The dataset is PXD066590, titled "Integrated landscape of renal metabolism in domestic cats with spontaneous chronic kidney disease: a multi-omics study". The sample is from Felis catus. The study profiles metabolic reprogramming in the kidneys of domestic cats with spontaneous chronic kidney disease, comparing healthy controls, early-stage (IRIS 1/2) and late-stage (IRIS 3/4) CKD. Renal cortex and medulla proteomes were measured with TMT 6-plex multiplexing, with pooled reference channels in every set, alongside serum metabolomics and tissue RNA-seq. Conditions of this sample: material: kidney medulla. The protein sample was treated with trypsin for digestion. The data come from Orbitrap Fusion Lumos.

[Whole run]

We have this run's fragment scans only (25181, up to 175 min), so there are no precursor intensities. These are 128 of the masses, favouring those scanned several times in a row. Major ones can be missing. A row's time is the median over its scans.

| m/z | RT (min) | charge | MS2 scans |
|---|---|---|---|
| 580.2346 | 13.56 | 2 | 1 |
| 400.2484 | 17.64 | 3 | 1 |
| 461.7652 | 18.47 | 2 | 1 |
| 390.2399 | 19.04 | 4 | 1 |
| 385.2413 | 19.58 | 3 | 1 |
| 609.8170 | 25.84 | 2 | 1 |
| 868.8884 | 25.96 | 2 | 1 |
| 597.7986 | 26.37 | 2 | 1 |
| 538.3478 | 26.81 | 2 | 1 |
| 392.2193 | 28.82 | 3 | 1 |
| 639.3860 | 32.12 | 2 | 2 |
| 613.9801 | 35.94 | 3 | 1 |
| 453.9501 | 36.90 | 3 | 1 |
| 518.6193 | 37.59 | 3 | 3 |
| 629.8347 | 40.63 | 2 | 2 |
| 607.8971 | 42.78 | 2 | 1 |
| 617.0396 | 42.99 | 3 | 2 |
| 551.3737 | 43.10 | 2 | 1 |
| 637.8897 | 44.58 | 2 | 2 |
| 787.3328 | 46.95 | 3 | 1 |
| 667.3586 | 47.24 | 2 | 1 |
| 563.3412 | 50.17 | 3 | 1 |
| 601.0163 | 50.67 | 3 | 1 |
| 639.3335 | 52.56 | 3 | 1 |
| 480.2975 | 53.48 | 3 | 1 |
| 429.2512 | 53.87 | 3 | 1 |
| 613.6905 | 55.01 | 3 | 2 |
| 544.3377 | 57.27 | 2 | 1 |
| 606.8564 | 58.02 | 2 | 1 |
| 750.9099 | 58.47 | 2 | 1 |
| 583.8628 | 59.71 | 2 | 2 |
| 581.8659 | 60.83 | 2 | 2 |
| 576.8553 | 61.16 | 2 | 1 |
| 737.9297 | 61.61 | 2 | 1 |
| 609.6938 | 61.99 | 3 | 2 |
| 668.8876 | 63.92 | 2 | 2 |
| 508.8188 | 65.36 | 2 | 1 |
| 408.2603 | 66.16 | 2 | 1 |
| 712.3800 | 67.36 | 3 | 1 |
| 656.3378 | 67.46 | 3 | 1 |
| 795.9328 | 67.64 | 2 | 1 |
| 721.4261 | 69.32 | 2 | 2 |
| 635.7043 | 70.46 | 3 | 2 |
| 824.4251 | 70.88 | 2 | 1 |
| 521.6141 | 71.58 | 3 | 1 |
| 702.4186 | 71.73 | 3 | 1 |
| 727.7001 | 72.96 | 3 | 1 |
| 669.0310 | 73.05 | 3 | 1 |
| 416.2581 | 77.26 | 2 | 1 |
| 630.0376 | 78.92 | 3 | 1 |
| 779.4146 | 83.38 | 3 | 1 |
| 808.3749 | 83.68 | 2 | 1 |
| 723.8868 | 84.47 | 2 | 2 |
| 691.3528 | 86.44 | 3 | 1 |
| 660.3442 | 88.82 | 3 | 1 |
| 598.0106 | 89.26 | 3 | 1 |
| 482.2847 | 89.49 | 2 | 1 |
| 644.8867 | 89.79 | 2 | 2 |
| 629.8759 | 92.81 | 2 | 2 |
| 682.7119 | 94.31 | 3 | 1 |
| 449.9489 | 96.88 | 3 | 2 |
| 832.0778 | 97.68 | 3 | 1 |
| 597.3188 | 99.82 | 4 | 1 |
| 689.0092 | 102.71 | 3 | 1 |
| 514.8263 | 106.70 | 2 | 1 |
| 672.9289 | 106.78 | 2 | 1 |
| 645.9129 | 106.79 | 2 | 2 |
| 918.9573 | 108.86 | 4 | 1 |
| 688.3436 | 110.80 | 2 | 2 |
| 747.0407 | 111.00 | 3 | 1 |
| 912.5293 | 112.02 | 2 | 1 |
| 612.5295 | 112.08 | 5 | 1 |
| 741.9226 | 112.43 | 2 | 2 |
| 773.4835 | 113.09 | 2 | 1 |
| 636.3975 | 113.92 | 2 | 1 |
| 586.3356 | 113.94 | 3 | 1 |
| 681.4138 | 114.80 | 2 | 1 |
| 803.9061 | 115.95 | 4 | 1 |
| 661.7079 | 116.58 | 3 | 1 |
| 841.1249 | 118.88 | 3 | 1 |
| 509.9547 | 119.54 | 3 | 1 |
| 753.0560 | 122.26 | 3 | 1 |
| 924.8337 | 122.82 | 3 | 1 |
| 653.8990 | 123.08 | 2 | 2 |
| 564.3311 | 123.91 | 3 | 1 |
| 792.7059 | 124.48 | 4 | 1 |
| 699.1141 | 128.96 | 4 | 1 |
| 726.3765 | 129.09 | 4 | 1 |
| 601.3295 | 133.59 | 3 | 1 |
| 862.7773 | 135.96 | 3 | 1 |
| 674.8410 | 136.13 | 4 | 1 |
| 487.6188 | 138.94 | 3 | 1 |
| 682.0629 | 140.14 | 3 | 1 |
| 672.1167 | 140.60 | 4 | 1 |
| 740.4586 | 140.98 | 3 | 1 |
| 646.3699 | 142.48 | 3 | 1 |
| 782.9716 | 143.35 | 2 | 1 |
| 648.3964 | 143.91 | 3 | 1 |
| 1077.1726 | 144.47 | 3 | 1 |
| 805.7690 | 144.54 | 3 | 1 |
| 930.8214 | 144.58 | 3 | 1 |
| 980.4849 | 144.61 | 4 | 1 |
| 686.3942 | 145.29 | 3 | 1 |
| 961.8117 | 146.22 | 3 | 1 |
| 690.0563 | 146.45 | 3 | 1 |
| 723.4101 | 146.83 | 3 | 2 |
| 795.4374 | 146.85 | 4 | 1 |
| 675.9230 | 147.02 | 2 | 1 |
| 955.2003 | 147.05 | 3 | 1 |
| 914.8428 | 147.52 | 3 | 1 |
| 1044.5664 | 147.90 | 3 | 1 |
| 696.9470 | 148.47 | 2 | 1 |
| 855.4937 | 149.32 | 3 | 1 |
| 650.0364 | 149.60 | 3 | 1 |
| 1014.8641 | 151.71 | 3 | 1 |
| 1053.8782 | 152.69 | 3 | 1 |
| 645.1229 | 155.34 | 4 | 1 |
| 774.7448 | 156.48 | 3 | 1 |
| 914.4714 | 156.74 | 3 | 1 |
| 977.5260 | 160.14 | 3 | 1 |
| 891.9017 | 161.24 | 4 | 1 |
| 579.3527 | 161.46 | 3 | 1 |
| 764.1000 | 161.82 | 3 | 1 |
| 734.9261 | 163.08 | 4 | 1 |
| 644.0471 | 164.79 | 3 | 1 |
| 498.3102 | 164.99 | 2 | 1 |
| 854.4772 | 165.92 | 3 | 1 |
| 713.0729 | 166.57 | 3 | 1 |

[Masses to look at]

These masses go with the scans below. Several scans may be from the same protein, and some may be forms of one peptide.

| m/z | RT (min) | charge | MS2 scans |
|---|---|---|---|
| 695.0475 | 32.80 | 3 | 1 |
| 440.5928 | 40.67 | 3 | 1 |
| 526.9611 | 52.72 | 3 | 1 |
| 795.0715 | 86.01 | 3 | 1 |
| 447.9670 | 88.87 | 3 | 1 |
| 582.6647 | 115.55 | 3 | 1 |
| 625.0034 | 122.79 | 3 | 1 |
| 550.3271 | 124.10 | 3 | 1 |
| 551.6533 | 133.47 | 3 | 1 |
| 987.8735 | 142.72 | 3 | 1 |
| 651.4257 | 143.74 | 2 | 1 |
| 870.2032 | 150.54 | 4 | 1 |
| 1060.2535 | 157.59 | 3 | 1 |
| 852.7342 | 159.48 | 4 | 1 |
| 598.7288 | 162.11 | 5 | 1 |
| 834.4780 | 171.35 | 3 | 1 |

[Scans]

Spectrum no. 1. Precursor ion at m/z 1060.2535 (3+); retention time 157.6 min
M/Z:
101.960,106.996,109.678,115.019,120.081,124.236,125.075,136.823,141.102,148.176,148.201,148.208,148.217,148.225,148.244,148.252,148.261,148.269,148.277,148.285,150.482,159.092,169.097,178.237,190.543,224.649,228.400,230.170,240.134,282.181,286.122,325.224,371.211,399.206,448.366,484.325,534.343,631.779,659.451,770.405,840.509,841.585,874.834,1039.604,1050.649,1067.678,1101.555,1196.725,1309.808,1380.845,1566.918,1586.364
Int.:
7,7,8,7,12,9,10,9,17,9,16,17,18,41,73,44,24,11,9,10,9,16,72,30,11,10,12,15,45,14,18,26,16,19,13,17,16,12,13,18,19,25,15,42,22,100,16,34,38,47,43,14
Peptide: APALGGSFTGLEPMGLLWALEPEK[TMT6plex]PLVR
Posterior probability: 90%
Protein: Acyl-CoA thioesterase 2 (LOC101092274, A0ABI8A1C5)
Annotation:
y7 1067.678
b2 169.097
y10 1380.845
b3 240.134
y11 1566.918
y16(2+) 1039.604
y9 1309.808
y8 1196.725
y5 841.585
y7-NH3 1050.649
y12(2+) 840.509
PMGL internal 399.206
PMG internal 286.122
a2 141.102
y4 484.325
b12 1101.555
y7(2+) 534.343
imm. W 159.092
LWA internal 371.211
cleaved tag 230.170
PAL internal 282.181
imm. F 120.081

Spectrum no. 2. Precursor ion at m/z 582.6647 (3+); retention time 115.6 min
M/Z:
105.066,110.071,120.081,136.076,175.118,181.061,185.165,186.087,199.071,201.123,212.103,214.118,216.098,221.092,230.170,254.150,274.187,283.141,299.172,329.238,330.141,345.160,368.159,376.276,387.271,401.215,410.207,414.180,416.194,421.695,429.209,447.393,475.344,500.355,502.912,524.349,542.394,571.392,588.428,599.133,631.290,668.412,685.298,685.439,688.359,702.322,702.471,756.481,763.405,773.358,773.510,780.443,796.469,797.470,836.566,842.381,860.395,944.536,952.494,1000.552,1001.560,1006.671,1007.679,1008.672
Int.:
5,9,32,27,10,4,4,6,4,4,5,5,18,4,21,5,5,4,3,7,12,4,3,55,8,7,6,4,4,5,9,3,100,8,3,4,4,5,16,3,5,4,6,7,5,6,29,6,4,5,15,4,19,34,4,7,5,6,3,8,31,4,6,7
Peptide: SQNVMAAASIANIVK[TMT6plex]
Posterior probability: 99%
Protein: T-complex protein 1 subunit alpha (TCP1, A0ABI7Z4U7)
Annotation:
y2 475.344
y1 376.276
y4 702.471
cleaved tag 230.170
b2 216.098
y3 588.428
y5 773.510
b3 330.141
b4 429.209
y4-NH3 685.439
a4 401.215
b9-H2O 842.381
b7-NH3 685.298
y5-NH3 756.481
b7 702.322
AN internal 186.087
NV internal 214.118
b6 631.290
b9 860.395
b8 773.358
NVM internal 345.160
b2-NH3 199.071
NVMA internal 416.194
SI internal 201.123
IAN internal 299.172

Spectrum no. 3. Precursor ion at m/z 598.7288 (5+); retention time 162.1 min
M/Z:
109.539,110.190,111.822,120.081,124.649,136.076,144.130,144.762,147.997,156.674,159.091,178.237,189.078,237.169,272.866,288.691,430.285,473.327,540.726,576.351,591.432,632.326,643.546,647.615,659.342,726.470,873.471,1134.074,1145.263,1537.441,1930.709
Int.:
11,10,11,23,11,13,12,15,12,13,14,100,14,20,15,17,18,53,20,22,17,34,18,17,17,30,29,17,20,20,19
Peptide: [TMT6plex]-IC[Carbamidomethyl]ELAGLADEVASVYQSNLPGVPK[TMT6plex] picked at isotope +1
Posterior probability: 60%
Protein: Caspase recruitment domain-containing protein (MAVS, A0ABI8AKZ1), if the peptide is right
Annotation:
y2 473.327
b3 632.326
y5 726.470
b6 873.471
y2(2+) 237.169
imm. Y 136.076

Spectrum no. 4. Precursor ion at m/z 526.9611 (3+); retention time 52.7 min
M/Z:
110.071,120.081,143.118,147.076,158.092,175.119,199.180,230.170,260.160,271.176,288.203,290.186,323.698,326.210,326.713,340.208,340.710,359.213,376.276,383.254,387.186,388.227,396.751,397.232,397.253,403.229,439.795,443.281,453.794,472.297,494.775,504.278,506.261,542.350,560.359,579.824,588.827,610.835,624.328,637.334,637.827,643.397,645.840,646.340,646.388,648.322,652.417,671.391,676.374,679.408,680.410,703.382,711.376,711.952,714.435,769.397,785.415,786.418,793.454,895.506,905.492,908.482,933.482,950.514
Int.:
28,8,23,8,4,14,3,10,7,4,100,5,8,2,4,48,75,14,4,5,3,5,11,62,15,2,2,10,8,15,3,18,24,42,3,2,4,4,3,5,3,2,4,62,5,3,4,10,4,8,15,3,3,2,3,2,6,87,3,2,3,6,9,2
Peptide: no confident match

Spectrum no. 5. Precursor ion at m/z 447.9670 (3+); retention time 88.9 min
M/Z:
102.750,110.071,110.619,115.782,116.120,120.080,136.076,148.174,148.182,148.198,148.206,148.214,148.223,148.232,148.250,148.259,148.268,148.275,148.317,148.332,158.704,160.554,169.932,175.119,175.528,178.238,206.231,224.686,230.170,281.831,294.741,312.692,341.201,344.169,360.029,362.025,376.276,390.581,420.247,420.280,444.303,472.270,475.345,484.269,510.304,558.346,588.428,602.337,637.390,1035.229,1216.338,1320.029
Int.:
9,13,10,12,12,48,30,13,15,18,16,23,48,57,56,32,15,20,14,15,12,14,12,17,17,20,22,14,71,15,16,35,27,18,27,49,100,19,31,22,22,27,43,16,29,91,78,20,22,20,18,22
Peptide: [TMT6plex]-TLNPVLVK[TMT6plex]
Posterior probability: 95%
Protein: STAS domain-containing protein (SLC26A2, A0ABI7Z148)
Annotation:
y1 376.276
b3 558.346
y3 588.428
cleaved tag 230.170
y2 475.345
b2 444.303
b4-H2O 637.390

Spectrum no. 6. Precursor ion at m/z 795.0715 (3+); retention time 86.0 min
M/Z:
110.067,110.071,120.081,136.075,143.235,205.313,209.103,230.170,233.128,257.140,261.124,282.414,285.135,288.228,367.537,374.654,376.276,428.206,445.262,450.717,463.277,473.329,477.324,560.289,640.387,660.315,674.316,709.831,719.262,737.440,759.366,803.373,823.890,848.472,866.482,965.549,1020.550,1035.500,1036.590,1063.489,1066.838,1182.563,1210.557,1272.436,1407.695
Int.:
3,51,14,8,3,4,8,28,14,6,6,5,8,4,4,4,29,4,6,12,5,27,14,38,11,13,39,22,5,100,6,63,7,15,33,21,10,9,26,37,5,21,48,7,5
Peptide: [TMT6plex]-SQN[Deamidated]GGEPYFHAVEPYTK[TMT6plex]
Posterior probability: 99%
Protein: Signal transducer and activator of transcription (STAT1, A0ABI7ZKF4)
Annotation:
y4 737.440
b6 803.373
imm. H 110.071
b9 1210.557
b10(2+) 674.316
b3 560.289
b8 1063.489
y5 866.482
y1 376.276
cleaved tag 230.170
y7 1036.590
b11(2+) 709.831
a9 1182.563
y6 965.549
y5-H2O 848.472
y2 477.324
imm. F 120.081
PY-CO internal 233.128
y3 640.387
a8 1035.500
HA internal 209.103
FH internal 285.135
imm. Y 136.075
b13(2+) 823.890
b2 445.262
b12(2+) 759.366
FH-CO internal 257.140
PY internal 261.124

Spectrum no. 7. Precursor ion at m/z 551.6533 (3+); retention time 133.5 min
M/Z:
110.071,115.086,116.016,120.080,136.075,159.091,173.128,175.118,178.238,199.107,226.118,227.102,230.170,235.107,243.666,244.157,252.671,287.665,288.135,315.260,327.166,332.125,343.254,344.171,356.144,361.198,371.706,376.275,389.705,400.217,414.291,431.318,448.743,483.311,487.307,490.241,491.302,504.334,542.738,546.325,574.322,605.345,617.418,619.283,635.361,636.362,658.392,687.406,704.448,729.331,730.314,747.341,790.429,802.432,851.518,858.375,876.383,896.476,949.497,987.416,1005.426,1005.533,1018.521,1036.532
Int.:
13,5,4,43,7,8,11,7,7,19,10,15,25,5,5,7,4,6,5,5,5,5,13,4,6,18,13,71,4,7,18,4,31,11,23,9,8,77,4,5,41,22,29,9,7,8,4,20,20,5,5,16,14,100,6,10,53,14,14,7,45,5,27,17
Peptide: [TMT6plex]-IAC[Carbamidomethyl]LDFSLQK[TMT6plex]
Posterior probability: 99%
Protein: T-complex protein 1 subunit alpha (TCP1, A0ABI7Z4U7)
Annotation:
b5 802.432
y2 504.334
y1 376.275
imm. F 120.080
b3 574.322
y3 617.418
b7-H2O 1018.521
cleaved tag 230.170
y2-NH3 487.307
y4 704.448
b4 687.406
b2 414.291
b7 1036.532
b6 949.497
b1 343.254
y2-NH3(2+) 244.157
y5 851.518
a1 315.260
FS internal 235.107
a3 546.325
y2(2+) 252.671

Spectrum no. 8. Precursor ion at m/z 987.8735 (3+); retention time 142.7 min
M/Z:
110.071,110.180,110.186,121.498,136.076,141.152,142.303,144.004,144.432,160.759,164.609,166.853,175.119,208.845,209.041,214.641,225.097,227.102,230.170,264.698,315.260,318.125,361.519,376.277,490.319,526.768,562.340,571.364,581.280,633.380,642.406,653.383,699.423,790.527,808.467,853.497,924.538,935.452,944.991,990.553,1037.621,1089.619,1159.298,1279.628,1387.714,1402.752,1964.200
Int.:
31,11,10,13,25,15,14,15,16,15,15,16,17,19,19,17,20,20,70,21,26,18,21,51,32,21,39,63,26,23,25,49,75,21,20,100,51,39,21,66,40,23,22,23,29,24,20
Peptide: [TMT6plex]-IIDAGPQLSGSLDYNVVHSLYNK[TMT6plex]
Posterior probability: 99%
Protein: Family with sequence similarity 91 member A1 (FAM91A1, A0ABI7YF93)
Annotation:
y5 853.497
b5 699.423
cleaved tag 230.170
y6 990.553
b3 571.364
b7 924.538
y1 376.277
y3 653.383
b8 1037.621
y2 490.319
imm. H 110.071
a1 315.260
imm. Y 136.076
b4 642.406
y7 1089.619
HS internal 225.097

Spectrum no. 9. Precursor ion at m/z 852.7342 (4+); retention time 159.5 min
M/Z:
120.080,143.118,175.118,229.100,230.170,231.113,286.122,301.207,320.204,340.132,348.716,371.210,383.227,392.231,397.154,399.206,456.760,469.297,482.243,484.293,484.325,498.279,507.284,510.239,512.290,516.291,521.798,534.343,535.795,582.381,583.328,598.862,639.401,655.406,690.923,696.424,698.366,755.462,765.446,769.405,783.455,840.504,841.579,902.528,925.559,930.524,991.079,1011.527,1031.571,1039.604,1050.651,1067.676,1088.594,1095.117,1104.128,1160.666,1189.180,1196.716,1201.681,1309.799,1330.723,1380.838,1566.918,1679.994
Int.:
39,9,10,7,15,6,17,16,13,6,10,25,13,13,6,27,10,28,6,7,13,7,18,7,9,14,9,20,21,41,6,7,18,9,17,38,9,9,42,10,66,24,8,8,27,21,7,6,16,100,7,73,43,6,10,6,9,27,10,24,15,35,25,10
Against scan 1, this peptide measures about 229.17 Da heavier. The peaks in common include that scan's y7, y7(2+), y8, y9, y10, y11, y12(2+) and y16(2+). Shifted by that mass: scan 1's b3 to 469.297, b12 to 1330.723.
Peptide: [TMT6plex]-APALGGSFTGLEPMGLLWALEPEK[TMT6plex]PLVR
Posterior probability: 99%
Protein: Acyl-CoA thioesterase 2 (LOC101092274, A0ABI8A1C5)
Annotation:
y16(2+) 1039.604
y7 1067.676
b7 783.455
b10 1088.594
b7-H2O 765.446
b4 582.381
imm. F 120.080
b6 696.424
y10 1380.838
b3 469.297
y14(2+) 925.559
y8 1196.716
PMGL internal 399.206
LWA internal 371.210
y11 1566.918
y9 1309.799
y12(2+) 840.504
b8 930.524
y7(2+) 534.343
b5 639.401
PMG internal 286.122
y10(2+) 690.923
b9 1031.571
b1 301.207
b12 1330.723
cleaved tag 230.170
y4 484.325
b11 1201.681
y17(2+) 1104.128
y12 1679.994
y1 175.118
PMGLL internal 512.290
PMGLLW internal 698.366
y9(2+) 655.406
y19(2+) 1189.180
a7 755.462
y5 841.579
a8 902.528
LLWA internal 484.293
PM internal 229.100
y8(2+) 598.862
y15(2+) 991.079
y7-NH3 1050.651
y18(2+) 1160.666
y17-H2O(2+) 1095.117

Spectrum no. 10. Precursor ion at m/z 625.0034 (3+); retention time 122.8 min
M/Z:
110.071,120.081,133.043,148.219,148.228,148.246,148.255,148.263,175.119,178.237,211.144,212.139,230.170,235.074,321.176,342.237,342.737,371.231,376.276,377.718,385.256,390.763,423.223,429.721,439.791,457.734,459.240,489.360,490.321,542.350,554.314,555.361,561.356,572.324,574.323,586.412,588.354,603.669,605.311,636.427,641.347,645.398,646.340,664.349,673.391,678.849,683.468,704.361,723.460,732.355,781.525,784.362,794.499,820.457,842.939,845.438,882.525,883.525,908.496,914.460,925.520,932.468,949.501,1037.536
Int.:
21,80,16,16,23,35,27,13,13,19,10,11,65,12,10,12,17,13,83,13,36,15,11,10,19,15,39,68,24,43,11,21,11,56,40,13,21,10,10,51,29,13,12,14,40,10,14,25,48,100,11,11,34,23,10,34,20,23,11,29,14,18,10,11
Peptide: [TMT6plex]-GGDLC[Carbamidomethyl]LSM[Oxidation]ASFLK[TMT6plex]
Posterior probability: 99%
Protein: Acyl-CoA thioesterase 2 (LOC101092274, A0ABI8A1C5)
Annotation:
b5 732.355
y1 376.276
imm. F 120.081
y2 489.360
cleaved tag 230.170
b4 572.324
y3 636.427
y4 723.460
b3 459.240
b6 845.438
y5 794.499
b7-H2O 914.460
a5 704.361
b7 932.468
imm. C(cam) 133.043
SM[Oxidation] internal 235.074
b4-H2O 554.314
precursor-CH4SO(3+) 603.669

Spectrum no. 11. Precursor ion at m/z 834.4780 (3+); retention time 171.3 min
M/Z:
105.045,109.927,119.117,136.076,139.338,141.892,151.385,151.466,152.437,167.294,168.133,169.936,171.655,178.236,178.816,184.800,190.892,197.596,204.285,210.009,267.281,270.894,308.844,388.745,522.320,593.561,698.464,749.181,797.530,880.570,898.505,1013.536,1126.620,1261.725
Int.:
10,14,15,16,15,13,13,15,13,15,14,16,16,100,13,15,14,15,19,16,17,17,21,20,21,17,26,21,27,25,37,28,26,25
Peptide: [TMT6plex]-LLLEVTYEAILDGGINPATLR picked at isotope +1
Posterior probability: 90%
Protein: Fatty acid synthase (FASN, A0ABI7YDG3)
Annotation:
y9 898.505
y10 1013.536
b5 797.530
y11 1126.620
b4 698.464
b6-H2O 880.570
b9 1261.725
imm. Y 136.076

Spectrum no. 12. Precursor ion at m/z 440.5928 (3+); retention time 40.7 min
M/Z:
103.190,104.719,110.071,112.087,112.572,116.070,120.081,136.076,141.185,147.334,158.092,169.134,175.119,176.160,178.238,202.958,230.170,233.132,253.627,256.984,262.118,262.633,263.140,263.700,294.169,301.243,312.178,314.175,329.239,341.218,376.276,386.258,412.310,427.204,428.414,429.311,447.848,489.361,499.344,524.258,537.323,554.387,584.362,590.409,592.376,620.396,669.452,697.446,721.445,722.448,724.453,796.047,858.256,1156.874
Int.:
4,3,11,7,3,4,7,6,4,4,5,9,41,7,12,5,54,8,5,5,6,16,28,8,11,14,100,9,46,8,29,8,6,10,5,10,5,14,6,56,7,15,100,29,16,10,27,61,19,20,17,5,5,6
Peptide: [TMT6plex]-VPTGLVPDHR
Posterior probability: 99%
Protein: Caspase recruitment domain-containing protein (MAVS, A0ABI8AKZ1)
Annotation:
b4 584.362
y2 312.178
b5 697.446
y4 524.258
cleaved tag 230.170
b1 329.239
y1 175.119
a5 669.452
y4(2+) 262.633
a1 301.243
y2-H2O 294.169
imm. H 110.071
y3 427.204
imm. R-NH3 112.087
a3 499.344
y1-NH3 158.092
y4-H2O(2+) 253.627

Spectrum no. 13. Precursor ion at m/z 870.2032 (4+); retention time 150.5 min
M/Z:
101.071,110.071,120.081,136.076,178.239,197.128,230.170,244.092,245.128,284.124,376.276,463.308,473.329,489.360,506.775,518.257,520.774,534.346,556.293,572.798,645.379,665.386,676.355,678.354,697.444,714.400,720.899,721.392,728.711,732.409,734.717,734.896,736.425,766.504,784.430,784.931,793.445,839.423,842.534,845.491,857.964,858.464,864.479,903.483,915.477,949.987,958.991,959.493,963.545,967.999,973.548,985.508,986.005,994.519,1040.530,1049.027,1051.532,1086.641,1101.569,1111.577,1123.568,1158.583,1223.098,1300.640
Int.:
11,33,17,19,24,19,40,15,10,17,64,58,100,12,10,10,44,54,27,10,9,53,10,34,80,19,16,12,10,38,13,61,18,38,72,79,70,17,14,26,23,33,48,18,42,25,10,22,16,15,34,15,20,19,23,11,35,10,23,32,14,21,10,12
Peptide: [TMT6plex]-VSMELGGHAPFIVFDSANVDQAVAGAMASK[TMT6plex]
Posterior probability: 99%
Protein: Succinate-semialdehyde dehydrogenase (ALDH5A1, A0ABI7ZDB1)
Annotation:
b13(2+)+i 784.931
b13(2+) 784.430
y6 793.445
y1 376.276
b12(2+) 734.896
y2 463.308
y3 534.346
y4 665.386
y7 864.479
b8(2+) 520.774
b15(2+) 915.477
cleaved tag 230.170
b18(2+) 1051.532
b11(2+) 678.354
imm. H 110.071
b14(2+)+i 858.464
b9 1111.577
b9(2+) 556.293
b16-H2O(2+) 949.987
b14(2+) 857.964
b16(2+)+i 959.493
b20(2+) 1158.583
b17-H2O(2+)+i 986.005
b17(2+) 994.519
b7 903.483
y5 736.425
imm. F 120.081
y8 963.545
b17-H2O(2+) 985.508
DQ internal 244.092
imm. Q 101.071
PF internal 245.128
b16(2+) 958.991
b4 676.355

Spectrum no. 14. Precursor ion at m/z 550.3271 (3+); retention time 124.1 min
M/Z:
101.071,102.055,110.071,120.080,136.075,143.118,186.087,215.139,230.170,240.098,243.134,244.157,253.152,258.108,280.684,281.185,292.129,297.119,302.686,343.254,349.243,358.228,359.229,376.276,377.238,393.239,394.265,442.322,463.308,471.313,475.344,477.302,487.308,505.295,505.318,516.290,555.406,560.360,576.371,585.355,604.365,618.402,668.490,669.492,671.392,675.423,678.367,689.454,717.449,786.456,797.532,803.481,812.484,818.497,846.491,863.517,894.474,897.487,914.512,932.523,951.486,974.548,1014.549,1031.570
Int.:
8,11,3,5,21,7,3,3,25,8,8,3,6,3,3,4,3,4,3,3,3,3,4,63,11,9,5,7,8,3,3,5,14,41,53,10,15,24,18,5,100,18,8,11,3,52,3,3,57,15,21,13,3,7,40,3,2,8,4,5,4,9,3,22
Peptide: [TMT6plex]-FQVLEQGLEK[TMT6plex]
Posterior probability: 99%
Protein: Olfactomedin-like domain-containing protein (OLFML1, A0ABI7ZG61)
Annotation:
b3 604.365
y1 376.276
b4 717.449
y2 505.318
y4 675.423
b2 505.295
b5 846.491
cleaved tag 230.170
b7 1031.570
y3 618.402
a3 576.371
y5-NH3 786.456
y2-H2O 487.308
y5 803.481
b1 377.238
imm. E 102.055
y5-H2O(2+) 393.239
b6 974.548
imm. Q 101.071
EQ-H2O internal 240.098
LE internal 243.134
a5 818.497
y6 932.523
imm. F 120.080
a2 477.302
y6-H2O 914.512
a4 689.454
y2-H2O(2+) 244.157
b7-NH3 1014.549
EQ internal 258.108
QG internal 186.087
a1 349.243
LE-CO internal 215.139
Another precursor seems to contribute: [TMT6plex]-IVILEYQPSK[TMT6plex] (3+, m/z 550.01): b2 442.322, y2 463.308, b3 555.406, y3 560.360, b4 668.490, b5 797.532

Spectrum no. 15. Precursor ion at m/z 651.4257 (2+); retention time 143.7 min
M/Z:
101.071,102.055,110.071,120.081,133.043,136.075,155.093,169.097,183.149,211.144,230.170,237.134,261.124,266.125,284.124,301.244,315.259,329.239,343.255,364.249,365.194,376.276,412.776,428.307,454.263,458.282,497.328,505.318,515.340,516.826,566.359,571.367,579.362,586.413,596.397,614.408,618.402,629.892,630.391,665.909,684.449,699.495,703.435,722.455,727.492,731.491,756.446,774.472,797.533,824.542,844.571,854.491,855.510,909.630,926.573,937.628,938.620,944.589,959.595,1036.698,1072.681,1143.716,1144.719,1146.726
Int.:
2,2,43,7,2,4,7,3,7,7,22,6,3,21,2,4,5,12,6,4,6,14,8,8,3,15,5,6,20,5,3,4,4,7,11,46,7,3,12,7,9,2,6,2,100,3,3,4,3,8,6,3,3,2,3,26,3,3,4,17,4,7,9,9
Peptide: [TMT6plex]-LDLLLEK[TMT6plex]
Posterior probability: 85%
Protein: CDK5 regulatory subunit associated protein 3 (CDK5RAP3, A0ABI8AJ81)
Annotation:
cleaved tag 230.170
b2 458.282
y1 376.276
b4 684.449
y3 618.402
y5 844.571
b1 343.255
y2 505.318
a1 315.259
y6 959.595
b3 571.367
b5 797.533
y4 731.491
b6 926.573
imm. E 102.055

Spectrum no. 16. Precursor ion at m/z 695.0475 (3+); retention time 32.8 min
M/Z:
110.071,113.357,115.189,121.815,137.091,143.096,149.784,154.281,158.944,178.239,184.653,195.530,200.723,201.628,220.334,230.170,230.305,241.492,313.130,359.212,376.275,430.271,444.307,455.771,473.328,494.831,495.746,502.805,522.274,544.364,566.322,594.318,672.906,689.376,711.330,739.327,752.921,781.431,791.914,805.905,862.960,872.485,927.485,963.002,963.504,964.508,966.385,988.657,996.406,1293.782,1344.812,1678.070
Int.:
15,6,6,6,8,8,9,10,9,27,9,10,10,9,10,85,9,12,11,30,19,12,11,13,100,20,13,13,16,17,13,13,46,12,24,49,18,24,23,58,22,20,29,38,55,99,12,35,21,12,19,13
Peptide: [TMT6plex]-EYGC[Carbamidomethyl]PC[Carbamidomethyl]VTGK[TMT6plex]PK[TMT6plex]
Posterior probability: 99%
Protein: Elongation factor G, mitochondrial (GFM1, A0ABI7WXX5)
Annotation:
y2 473.328
cleaved tag 230.170
b10(2+) 805.905
b4 739.327
y8(2+) 672.906
y5 988.657
b1 359.212
a4 711.330
y10(2+) 781.431
y11(2+) 862.960
b6 996.406
PC[Carbamidomethyl]VTGK[TMT6plex] internal 872.485
y5(2+) 494.831
y1 376.275
y8 1344.812
y9(2+) 752.921
y6(2+) 544.364
b2 522.274
precursor-NH3(3+) 689.376
y4(2+) 444.307

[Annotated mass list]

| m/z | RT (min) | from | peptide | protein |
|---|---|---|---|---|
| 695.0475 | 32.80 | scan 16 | [TMT6plex]-EYGC[Carbamidomethyl]PC[Carbamidomethyl]VTGK[TMT6plex]PK[TMT6plex] | GFM1 |
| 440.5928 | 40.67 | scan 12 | [TMT6plex]-VPTGLVPDHR | MAVS |
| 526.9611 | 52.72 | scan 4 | not assigned | - |
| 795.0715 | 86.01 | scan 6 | [TMT6plex]-SQN[Deamidated]GGEPYFHAVEPYTK[TMT6plex] | STAT1 |
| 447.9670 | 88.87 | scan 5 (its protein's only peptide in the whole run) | [TMT6plex]-TLNPVLVK[TMT6plex] | SLC26A2 (rests on one peptide) |
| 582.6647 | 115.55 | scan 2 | SQNVMAAASIANIVK[TMT6plex] | TCP1 |
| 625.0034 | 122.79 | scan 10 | [TMT6plex]-GGDLC[Carbamidomethyl]LSM[Oxidation]ASFLK[TMT6plex] | Acyl-CoA thioesterase 2 (A0ABI8A1C5) |
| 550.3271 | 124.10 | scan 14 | [TMT6plex]-FQVLEQGLEK[TMT6plex] | OLFML1 |
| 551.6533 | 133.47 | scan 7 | [TMT6plex]-IAC[Carbamidomethyl]LDFSLQK[TMT6plex] | TCP1 |
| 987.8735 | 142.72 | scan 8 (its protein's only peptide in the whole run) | [TMT6plex]-IIDAGPQLSGSLDYNVVHSLYNK[TMT6plex] | FAM91A1 (rests on one peptide) |
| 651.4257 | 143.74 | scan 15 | [TMT6plex]-LDLLLEK[TMT6plex] | CDK5RAP3 |
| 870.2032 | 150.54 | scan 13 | [TMT6plex]-VSMELGGHAPFIVFDSANVDQAVAGAMASK[TMT6plex] | ALDH5A1 |
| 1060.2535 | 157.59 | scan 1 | APALGGSFTGLEPMGLLWALEPEK[TMT6plex]PLVR | Acyl-CoA thioesterase 2 (A0ABI8A1C5) |
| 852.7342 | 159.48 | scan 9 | [TMT6plex]-APALGGSFTGLEPMGLLWALEPEK[TMT6plex]PLVR | Acyl-CoA thioesterase 2 (A0ABI8A1C5) |
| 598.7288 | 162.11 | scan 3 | [TMT6plex]-IC[Carbamidomethyl]ELAGLADEVASVYQSNLPGVPK[TMT6plex] picked at isotope +1 (uncertain) | MAVS, if the peptide is right |
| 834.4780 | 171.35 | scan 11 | [TMT6plex]-LLLEVTYEAILDGGINPATLR picked at isotope +1 | FASN |

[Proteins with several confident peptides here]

- Scans 1, 9 and 10: 2 peptides of Acyl-CoA thioesterase 2 (LOC101092274, A0ABI8A1C5). These scans cover residues 103-130 and 272-284 of its 457 residues.
- Scans 2 and 7: 2 peptides of T-complex protein 1 subunit alpha (TCP1, A0ABI7Z4U7). These scans cover residues 19-33 and 248-257 of its 570 residues.